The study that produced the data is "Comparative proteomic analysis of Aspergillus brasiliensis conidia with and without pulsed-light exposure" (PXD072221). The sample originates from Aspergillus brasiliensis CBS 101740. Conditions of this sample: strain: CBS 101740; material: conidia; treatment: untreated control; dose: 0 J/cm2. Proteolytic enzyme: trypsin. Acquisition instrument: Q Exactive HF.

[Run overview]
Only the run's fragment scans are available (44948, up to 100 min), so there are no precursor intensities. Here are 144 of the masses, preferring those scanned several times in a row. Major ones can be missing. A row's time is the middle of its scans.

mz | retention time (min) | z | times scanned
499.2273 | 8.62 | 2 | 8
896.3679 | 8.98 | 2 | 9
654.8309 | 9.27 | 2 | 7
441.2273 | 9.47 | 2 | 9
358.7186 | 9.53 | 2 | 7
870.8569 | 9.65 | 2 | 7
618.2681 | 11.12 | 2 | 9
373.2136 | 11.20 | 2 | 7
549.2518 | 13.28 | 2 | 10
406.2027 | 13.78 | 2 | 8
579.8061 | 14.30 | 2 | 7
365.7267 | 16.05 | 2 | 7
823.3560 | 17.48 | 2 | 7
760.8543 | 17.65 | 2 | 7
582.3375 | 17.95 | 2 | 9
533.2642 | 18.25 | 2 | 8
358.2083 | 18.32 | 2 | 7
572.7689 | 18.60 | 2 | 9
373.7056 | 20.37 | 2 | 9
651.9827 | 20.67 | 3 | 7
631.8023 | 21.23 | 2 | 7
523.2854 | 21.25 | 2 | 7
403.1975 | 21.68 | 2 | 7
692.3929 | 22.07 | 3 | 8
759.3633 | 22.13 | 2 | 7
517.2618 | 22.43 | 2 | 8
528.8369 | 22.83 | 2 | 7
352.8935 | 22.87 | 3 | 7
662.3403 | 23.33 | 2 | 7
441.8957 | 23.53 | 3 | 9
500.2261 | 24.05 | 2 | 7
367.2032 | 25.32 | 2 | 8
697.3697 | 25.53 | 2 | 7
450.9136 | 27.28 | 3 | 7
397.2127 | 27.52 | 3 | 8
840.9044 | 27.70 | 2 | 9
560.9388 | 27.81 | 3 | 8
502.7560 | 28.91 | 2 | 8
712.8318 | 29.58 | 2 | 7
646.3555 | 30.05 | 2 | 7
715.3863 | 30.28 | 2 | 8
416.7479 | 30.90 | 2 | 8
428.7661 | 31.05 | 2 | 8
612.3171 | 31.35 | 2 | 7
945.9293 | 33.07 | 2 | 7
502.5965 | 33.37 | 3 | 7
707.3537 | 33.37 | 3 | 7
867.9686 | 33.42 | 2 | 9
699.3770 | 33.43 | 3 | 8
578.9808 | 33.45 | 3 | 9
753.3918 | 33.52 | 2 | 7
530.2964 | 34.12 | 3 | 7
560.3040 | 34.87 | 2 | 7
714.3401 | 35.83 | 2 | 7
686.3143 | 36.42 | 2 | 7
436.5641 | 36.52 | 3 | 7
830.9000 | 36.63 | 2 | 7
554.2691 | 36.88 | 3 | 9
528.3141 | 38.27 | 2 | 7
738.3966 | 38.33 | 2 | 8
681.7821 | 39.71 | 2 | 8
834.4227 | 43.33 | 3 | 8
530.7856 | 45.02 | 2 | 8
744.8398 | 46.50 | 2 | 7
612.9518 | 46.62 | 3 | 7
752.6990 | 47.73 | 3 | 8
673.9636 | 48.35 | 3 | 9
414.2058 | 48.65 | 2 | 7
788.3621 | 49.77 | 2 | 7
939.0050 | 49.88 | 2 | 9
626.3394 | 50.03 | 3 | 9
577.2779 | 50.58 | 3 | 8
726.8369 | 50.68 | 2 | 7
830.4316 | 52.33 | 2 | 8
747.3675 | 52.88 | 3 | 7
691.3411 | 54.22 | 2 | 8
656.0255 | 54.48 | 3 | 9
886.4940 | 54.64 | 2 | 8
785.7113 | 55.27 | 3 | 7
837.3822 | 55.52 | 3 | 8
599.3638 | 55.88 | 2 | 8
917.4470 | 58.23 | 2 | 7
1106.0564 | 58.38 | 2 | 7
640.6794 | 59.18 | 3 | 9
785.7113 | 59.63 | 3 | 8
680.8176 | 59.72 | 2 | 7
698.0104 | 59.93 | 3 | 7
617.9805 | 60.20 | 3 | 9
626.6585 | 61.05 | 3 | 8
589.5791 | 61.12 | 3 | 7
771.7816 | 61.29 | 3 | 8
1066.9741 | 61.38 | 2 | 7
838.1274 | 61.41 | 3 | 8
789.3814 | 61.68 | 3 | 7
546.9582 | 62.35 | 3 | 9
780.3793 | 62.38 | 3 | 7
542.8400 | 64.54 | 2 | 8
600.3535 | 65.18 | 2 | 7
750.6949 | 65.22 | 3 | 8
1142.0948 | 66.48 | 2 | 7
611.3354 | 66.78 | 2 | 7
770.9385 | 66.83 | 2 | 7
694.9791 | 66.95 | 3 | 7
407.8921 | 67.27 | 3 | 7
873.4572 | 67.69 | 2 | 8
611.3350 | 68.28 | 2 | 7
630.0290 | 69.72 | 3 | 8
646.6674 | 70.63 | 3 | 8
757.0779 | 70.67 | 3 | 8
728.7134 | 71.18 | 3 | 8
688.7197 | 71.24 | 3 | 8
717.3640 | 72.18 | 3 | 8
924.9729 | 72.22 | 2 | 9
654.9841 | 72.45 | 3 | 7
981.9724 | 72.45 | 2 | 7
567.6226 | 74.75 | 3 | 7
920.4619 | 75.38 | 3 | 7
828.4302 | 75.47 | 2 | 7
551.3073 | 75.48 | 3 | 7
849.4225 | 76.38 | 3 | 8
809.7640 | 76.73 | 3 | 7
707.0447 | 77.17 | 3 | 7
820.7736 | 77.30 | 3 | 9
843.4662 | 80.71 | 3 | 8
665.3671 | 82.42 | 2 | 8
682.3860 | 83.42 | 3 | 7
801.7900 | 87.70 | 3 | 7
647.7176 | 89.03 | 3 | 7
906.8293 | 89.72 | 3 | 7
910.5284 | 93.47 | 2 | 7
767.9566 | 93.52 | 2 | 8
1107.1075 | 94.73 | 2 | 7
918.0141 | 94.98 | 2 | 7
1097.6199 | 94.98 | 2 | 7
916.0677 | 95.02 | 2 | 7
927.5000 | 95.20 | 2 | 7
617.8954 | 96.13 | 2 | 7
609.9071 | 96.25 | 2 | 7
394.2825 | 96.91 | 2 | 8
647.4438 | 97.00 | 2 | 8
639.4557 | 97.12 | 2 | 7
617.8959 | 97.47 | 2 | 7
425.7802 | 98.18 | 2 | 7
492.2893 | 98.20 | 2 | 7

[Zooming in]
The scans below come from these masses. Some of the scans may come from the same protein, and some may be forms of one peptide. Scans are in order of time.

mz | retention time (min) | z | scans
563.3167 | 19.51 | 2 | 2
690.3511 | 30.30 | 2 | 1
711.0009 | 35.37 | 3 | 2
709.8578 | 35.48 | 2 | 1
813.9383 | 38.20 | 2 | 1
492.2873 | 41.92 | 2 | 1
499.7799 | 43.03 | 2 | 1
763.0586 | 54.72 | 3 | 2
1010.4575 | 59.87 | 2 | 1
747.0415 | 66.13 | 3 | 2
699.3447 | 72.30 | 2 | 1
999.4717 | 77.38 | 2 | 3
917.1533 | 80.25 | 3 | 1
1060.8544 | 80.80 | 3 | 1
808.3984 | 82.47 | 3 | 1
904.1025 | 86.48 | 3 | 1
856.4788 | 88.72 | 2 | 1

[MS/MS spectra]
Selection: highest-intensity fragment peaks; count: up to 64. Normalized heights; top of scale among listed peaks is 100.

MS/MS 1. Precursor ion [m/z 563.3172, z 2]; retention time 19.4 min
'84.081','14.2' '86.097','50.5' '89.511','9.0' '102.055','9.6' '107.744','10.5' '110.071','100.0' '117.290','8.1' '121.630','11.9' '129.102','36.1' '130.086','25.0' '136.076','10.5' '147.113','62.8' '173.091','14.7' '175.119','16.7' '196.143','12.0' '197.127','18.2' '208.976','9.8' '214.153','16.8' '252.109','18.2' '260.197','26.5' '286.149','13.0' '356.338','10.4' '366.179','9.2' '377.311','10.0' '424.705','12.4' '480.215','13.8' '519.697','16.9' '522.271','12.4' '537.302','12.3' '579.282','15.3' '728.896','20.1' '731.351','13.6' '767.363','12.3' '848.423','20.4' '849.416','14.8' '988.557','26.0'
What it could be:
1) HNEVVSTVIK: 0.99
Source protein: Coatomer subunit beta' (ASPBRDRAFT_51863, A0A1L9UWZ5)
Fragment annotation: 84.081 = immonium K-NH3, 86.097 = immonium L/I, 102.055 = immonium E, 110.071 = immonium H, 129.102 = y(1)-H2O, 130.086 = y(1)-NH3, 147.113 = y(1), 252.109 = b(2), 260.197 = y(2), 480.215 = b(4), 579.282 = b(5), 767.363 = b(7), 848.423 = b(8)-H2O, 849.416 = b(8)-NH3, 988.557 = y(9)

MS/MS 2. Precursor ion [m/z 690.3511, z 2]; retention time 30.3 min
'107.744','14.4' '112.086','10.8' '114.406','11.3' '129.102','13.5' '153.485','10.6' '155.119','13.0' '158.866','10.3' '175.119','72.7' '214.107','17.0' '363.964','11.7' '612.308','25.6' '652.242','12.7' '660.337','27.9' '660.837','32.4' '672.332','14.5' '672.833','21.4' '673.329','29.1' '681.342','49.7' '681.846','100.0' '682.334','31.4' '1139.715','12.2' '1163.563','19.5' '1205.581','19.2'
What it could be: none found

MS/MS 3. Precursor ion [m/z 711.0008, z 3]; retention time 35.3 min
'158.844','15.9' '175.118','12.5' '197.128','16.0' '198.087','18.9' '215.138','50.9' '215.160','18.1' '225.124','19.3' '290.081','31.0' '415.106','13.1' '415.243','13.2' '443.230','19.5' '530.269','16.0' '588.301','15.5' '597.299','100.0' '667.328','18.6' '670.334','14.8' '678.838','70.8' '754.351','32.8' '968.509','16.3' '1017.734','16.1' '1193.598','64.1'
What it could be:
1) ELGSC(+57.02)EVYPQTLSHSPNGR: 0.90
Source protein: Coatomer subunit beta' (ASPBRDRAFT_51863, A0A1L9UWZ5)
Fragment annotation: 175.118 = y(1), 215.138 = a(2), 225.124 = b(2)-H2O, 290.081 = internal C(+57.02)E, 443.230 = y(4), 530.269 = y(5), 588.301 = y(11)-H2O^2, 597.299 = y(11)^2, 667.328 = y(6), 670.334 = y(12)-NH3^2, 678.838 = y(12)^2, 754.351 = y(7), 968.509 = y(9), 1193.598 = y(11)

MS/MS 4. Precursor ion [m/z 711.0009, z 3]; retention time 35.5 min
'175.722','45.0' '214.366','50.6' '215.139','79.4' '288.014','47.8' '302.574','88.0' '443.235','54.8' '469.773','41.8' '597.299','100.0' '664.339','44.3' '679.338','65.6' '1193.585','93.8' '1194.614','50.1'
Same precursor as scan 3 and at about the same time. The peaks in common include that scan's y(4), y(11) and y(11)^2.
What it could be:
1) ELGSC(+57.02)EVYPQTLSHSPNGR: 0.60
Source protein: Coatomer subunit beta' (ASPBRDRAFT_51863, A0A1L9UWZ5), if the peptide is right
Fragment annotation: 215.139 = a(2), 443.235 = y(4), 597.299 = y(11)^2, 664.339 = internal PQTLSH, 1193.585 = y(11)

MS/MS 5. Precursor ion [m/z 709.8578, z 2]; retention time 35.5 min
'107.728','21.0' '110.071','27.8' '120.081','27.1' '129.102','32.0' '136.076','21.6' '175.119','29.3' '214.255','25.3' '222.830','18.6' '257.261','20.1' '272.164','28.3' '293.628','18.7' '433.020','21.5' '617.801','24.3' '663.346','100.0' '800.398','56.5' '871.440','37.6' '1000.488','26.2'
What it could be:
1) IASFEAHPDYIR: 0.99
Source protein: Coatomer subunit beta' (ASPBRDRAFT_51863, A0A1L9UWZ5)
Fragment annotation: 110.071 = immonium H, 120.081 = immonium F, 136.076 = immonium Y, 175.119 = y(1), 272.164 = b(3), 617.801 = y(10)^2, 663.346 = y(5), 800.398 = y(6), 871.440 = y(7), 1000.488 = y(8)

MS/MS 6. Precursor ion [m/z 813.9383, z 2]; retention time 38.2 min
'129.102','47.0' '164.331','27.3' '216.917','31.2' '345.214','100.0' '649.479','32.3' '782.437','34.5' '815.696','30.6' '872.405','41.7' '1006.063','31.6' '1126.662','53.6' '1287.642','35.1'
What it could be:
1) GGDASIKDGAPLSLPTK: 0.60
Source protein: Coatomer subunit beta' (ASPBRDRAFT_51863, A0A1L9UWZ5), if the peptide is right
Fragment annotation: 129.102 = y(1)-H2O, 345.214 = y(3), 872.405 = b(10), 1126.662 = y(11)

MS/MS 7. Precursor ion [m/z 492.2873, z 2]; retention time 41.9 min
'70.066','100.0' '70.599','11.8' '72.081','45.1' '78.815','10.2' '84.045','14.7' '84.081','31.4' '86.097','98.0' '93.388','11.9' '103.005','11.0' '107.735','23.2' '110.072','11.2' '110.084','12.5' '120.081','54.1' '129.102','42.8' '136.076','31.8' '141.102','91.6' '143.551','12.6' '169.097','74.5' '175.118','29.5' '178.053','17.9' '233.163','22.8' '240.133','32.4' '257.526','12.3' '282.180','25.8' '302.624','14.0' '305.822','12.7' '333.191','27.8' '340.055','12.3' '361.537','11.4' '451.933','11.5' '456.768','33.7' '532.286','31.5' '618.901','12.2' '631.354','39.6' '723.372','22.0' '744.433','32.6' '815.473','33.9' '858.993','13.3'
What it could be:
1) APALVAQWK: 0.99
Source protein: Coatomer subunit beta' (ASPBRDRAFT_51863, A0A1L9UWZ5)
Fragment annotation: 70.066 = immonium P, 72.081 = immonium V, 84.045 = immonium Q-NH3, 84.081 = immonium K-NH3, 86.097 = immonium L/I, 129.102 = y(1)-H2O, 141.102 = a(2), 169.097 = b(2), 240.133 = b(3), 282.180 = internal PAL, 333.191 = y(2), 456.768 = y(8)^2, 532.286 = y(4), 631.354 = y(5), 744.433 = y(6), 815.473 = y(7)

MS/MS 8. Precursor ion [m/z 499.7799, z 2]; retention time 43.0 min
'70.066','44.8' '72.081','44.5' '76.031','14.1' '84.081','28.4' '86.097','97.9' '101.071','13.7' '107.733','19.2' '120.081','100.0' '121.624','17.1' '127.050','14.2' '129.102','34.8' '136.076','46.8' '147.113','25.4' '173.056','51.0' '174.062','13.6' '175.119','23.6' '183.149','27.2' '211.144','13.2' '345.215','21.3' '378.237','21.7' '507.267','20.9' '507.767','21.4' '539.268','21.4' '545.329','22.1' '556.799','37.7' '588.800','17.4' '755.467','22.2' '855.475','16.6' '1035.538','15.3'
What it could be:
1) DGAPLSLPTK: 0.99
Source protein: Coatomer subunit beta' (ASPBRDRAFT_51863, A0A1L9UWZ5)
Fragment annotation: 70.066 = immonium P, 84.081 = immonium K-NH3, 86.097 = immonium L/I, 129.102 = y(1)-H2O, 147.113 = y(1), 173.056 = b(2), 345.215 = y(3), 378.237 = y(7)^2, 545.329 = y(5), 755.467 = y(7)

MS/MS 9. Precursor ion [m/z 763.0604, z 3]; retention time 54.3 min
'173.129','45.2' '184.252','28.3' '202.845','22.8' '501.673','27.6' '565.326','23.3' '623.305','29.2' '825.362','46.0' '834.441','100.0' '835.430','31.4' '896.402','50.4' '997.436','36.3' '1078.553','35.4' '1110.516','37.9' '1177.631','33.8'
What it could be:
1) SIAVHPTQPFVLTASDDM(+15.99)TIK: 0.90
Source protein: Coatomer subunit beta' (ASPBRDRAFT_51863, A0A1L9UWZ5)
Fragment annotation: 173.129 = a(2), 623.305 = y(5), 825.362 = y(7), 834.441 = b(8), 896.402 = y(8), 997.436 = y(9), 1078.553 = b(10), 1110.516 = y(10), 1177.631 = b(11)

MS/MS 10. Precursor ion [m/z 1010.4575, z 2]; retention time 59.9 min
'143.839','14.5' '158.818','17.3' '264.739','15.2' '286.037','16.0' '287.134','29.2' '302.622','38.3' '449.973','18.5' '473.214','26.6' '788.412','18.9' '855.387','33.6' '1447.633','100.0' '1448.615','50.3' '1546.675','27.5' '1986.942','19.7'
What it could be:
1) TGQWVGDC(+57.02)FIYTNSTNR selected as M+1: 0.90
Source protein: Coatomer subunit beta' (ASPBRDRAFT_51863, A0A1L9UWZ5)
Fragment annotation: 287.134 = b(3), 473.214 = b(4), 855.387 = y(7), 1447.633 = y(12), 1546.675 = y(13)

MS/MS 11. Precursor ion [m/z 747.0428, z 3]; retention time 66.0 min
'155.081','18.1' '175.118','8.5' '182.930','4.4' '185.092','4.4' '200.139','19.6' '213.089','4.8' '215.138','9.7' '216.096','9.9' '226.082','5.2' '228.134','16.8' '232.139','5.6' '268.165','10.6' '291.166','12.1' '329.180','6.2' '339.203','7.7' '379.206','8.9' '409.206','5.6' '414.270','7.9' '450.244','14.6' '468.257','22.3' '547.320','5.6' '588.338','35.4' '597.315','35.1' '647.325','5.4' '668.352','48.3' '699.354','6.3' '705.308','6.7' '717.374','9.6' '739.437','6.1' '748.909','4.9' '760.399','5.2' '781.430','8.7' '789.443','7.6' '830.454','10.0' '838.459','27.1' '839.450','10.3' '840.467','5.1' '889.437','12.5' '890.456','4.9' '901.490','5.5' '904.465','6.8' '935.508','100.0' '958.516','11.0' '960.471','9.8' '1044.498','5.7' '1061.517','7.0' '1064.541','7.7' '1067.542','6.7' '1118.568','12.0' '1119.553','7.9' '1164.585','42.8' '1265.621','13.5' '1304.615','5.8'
What it could be:
1) IKGQDFAEATNEPGLAFAFGR: 0.99
Source protein: saccharopepsin (ASPBRDRAFT_203769, A0A1L9UWL2)
Fragment annotation: 155.081 = internal PG, 175.118 = y(1), 216.096 = internal TN, 232.139 = y(2), 268.165 = internal PGL, 339.203 = internal PGLA, 379.206 = y(3), 450.244 = y(4), 468.257 = y(9)^2, 597.315 = y(5), 668.352 = y(6), 760.399 = b(7), 781.430 = y(7), 838.459 = y(8), 889.437 = b(8), 935.508 = y(9), 960.471 = b(9), 1044.498 = b(10)-NH3, 1061.517 = b(10), 1064.541 = y(10), 1304.615 = b(12)

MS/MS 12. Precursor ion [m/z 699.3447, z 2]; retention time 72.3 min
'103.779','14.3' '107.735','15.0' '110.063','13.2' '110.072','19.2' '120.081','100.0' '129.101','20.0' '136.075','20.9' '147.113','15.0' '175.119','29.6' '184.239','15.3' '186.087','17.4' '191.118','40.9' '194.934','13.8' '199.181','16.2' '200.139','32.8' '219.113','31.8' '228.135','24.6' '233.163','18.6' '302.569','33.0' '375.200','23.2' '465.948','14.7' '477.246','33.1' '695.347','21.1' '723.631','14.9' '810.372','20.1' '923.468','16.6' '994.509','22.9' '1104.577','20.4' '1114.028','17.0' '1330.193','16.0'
What it could be:
1) AFGQALDFAWGSK: 0.99
Source protein: Coatomer subunit beta' (ASPBRDRAFT_51863, A0A1L9UWZ5)
Fragment annotation: 120.081 = immonium F, 129.101 = y(1)-H2O, 147.113 = y(1), 186.087 = internal GQ, 191.118 = a(2), 219.113 = b(2), 477.246 = y(4), 695.347 = y(6), 810.372 = y(7), 923.468 = y(8), 994.509 = y(9)

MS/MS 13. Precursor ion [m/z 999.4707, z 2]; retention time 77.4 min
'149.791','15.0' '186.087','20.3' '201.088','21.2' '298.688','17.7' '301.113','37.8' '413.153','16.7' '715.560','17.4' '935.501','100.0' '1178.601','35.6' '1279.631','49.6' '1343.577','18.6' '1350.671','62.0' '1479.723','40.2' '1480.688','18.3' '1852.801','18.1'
What it could be:
1) GQDFAEATNEPGLAFAFGR: 0.90
Source protein: saccharopepsin (ASPBRDRAFT_203769, A0A1L9UWL2)
Fragment annotation: 186.087 = b(2), 201.088 = internal AE, 301.113 = b(3), 935.501 = y(9), 1178.601 = y(11), 1279.631 = y(12), 1350.671 = y(13), 1479.723 = y(14)

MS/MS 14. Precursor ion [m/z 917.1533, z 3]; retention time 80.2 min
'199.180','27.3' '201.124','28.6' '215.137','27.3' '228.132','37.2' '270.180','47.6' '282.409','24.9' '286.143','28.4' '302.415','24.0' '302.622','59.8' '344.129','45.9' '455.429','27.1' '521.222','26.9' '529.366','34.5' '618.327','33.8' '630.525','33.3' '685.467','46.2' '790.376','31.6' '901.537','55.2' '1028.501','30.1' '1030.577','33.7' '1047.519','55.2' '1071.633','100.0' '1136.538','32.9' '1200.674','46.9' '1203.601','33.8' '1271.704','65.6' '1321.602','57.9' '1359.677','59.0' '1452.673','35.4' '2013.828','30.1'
What it could be:
1) NFKEVSGGLDVGFQAEGLTDGVLLGVK: 0.90
Source protein: Coatomer subunit beta' (ASPBRDRAFT_51863, A0A1L9UWZ5)
Fragment annotation: 270.180 = internal GVL, 529.366 = y(5), 618.327 = b(5), 685.467 = y(7), 901.537 = y(9), 1047.519 = b(10), 1071.633 = y(11), 1200.674 = y(12), 1203.601 = b(12), 1271.704 = y(13)

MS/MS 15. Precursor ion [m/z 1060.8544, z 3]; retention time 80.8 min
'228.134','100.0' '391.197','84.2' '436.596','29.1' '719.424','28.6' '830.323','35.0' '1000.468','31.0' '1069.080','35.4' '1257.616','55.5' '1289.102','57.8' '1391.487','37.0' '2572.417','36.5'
What it could be:
1) LNYLVGDQTYTISHFDQGM(+15.99)YVLGYLPR selected as M+1: 0.60
Source protein: Coatomer subunit beta' (ASPBRDRAFT_51863, A0A1L9UWZ5), if the peptide is right
Fragment annotation: 228.134 = b(2), 391.197 = b(3), 1289.102 = y(22)^2

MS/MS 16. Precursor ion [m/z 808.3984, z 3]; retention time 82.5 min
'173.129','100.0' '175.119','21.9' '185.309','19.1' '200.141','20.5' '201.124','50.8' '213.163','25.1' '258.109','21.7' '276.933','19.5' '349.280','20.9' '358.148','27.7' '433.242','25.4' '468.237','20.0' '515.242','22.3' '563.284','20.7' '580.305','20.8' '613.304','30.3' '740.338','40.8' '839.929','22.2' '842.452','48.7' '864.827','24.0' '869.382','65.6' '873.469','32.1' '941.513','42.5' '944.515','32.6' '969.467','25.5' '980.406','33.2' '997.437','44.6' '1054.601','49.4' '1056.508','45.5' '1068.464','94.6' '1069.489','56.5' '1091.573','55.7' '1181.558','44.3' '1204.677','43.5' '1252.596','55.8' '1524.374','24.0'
What it could be:
1) TVGDAALAGWNLALAQEC(+57.02)FTNAK selected as M+2: 0.85
2) TVGDAALAGWN(+0.98)LALAQEC(+57.02)FTNAK selected as M+1: 0.15
The 1 Da shift has two readings: isotope or deamidation.
Source protein: Coatomer subunit beta' (ASPBRDRAFT_51863, A0A1L9UWZ5)
Fragment annotation for the leading candidate: 173.129 = a(2), 200.141 = y(2)-H2O, 201.124 = b(2), 258.109 = internal QE, 358.148 = internal GWN, 433.242 = y(4), 515.242 = b(6), 563.284 = y(5)-NH3, 580.305 = y(5), 740.338 = y(6), 869.382 = y(7), 980.406 = y(8)-NH3, 997.437 = y(8), 1056.508 = b(11), 1068.464 = y(9), 1181.558 = y(10), 1252.596 = y(11)

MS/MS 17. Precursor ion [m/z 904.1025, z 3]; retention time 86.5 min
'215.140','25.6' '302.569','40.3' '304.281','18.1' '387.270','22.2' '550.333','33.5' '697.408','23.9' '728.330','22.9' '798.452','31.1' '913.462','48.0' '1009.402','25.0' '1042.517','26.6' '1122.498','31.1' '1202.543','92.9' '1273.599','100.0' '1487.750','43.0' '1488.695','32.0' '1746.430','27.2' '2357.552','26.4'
What it could be:
1) AVYWSESGELVTLAC(+57.02)EDTFYVLR selected as M+2: 0.90
Source protein: Coatomer subunit beta' (ASPBRDRAFT_51863, A0A1L9UWZ5)
Fragment annotation: 215.140 = internal TL, 387.270 = y(3), 550.333 = y(4), 697.408 = y(5), 798.452 = y(6), 913.462 = y(7), 1042.517 = y(8), 1122.498 = b(10), 1202.543 = y(9), 1273.599 = y(10)

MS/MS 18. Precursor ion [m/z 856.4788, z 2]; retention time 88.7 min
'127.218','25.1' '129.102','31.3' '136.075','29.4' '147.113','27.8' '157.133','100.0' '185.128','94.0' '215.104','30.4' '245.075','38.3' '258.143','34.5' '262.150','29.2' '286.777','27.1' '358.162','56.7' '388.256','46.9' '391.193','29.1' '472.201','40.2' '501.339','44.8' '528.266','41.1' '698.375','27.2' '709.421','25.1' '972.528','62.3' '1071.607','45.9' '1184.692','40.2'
What it could be:
1) AIVDELVDDAAVLLQK: 0.90
Source protein: Uncharacterized protein (ASPBRDRAFT_43196, A0A1L9UJI3)
Fragment annotation: 129.102 = y(1)-H2O, 147.113 = y(1), 157.133 = a(2), 185.128 = b(2), 215.104 = internal VD, 245.075 = internal DE, 258.143 = y(2)-NH3, 358.162 = internal DEL, 388.256 = y(3), 501.339 = y(4), 528.266 = b(5), 972.528 = y(9), 1071.607 = y(10), 1184.692 = y(11)

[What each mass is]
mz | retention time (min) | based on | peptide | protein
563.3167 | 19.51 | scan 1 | HNEVVSTVIK | Coatomer subunit beta' (A0A1L9UWZ5)
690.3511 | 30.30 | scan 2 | unassigned | -
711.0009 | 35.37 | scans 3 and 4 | ELGSC(+57.02)EVYPQTLSHSPNGR | Coatomer subunit beta' (A0A1L9UWZ5)
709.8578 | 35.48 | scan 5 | IASFEAHPDYIR | Coatomer subunit beta' (A0A1L9UWZ5)
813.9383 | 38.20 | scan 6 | GGDASIKDGAPLSLPTK (uncertain) | Coatomer subunit beta' (A0A1L9UWZ5), if the peptide is right
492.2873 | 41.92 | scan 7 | APALVAQWK | Coatomer subunit beta' (A0A1L9UWZ5)
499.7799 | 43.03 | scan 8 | DGAPLSLPTK | Coatomer subunit beta' (A0A1L9UWZ5)
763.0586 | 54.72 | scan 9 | SIAVHPTQPFVLTASDDM(+15.99)TIK | Coatomer subunit beta' (A0A1L9UWZ5)
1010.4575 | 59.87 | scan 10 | TGQWVGDC(+57.02)FIYTNSTNR selected as M+1 | Coatomer subunit beta' (A0A1L9UWZ5)
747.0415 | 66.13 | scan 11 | IKGQDFAEATNEPGLAFAFGR | saccharopepsin (A0A1L9UWL2)
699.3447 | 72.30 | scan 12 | AFGQALDFAWGSK | Coatomer subunit beta' (A0A1L9UWZ5)
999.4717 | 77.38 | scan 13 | GQDFAEATNEPGLAFAFGR | saccharopepsin (A0A1L9UWL2)
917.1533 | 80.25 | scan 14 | NFKEVSGGLDVGFQAEGLTDGVLLGVK | Coatomer subunit beta' (A0A1L9UWZ5)
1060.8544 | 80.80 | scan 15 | LNYLVGDQTYTISHFDQGM(+15.99)YVLGYLPR selected as M+1 (uncertain) | Coatomer subunit beta' (A0A1L9UWZ5), if the peptide is right
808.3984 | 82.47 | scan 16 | TVGDAALAGWNLALAQEC(+57.02)FTNAK selected as M+2 | Coatomer subunit beta' (A0A1L9UWZ5)
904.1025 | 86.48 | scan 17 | AVYWSESGELVTLAC(+57.02)EDTFYVLR selected as M+2 | Coatomer subunit beta' (A0A1L9UWZ5)
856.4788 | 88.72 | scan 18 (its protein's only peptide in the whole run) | AIVDELVDDAAVLLQK | Uncharacterized protein (A0A1L9UJI3) (rests on one peptide)

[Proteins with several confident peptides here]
- Scans 1, 3, 5, 7, 8, 9, 10, 12, 14, 16 and 17: 11 peptides of Coatomer subunit beta' (ASPBRDRAFT_51863, A0A1L9UWZ5). These scans cover residues 90-122, 318-327, 335-363, 385-397, 417-443, 468-490, 526-542, 672-694 and 766-774 of its 872 residues. Scans 4, 6 and 15 may belong here too.
- Scans 11 and 13: 2 peptides of saccharopepsin (ASPBRDRAFT_203769, A0A1L9UWL2). These scans cover residues 167-187 of its 398 residues.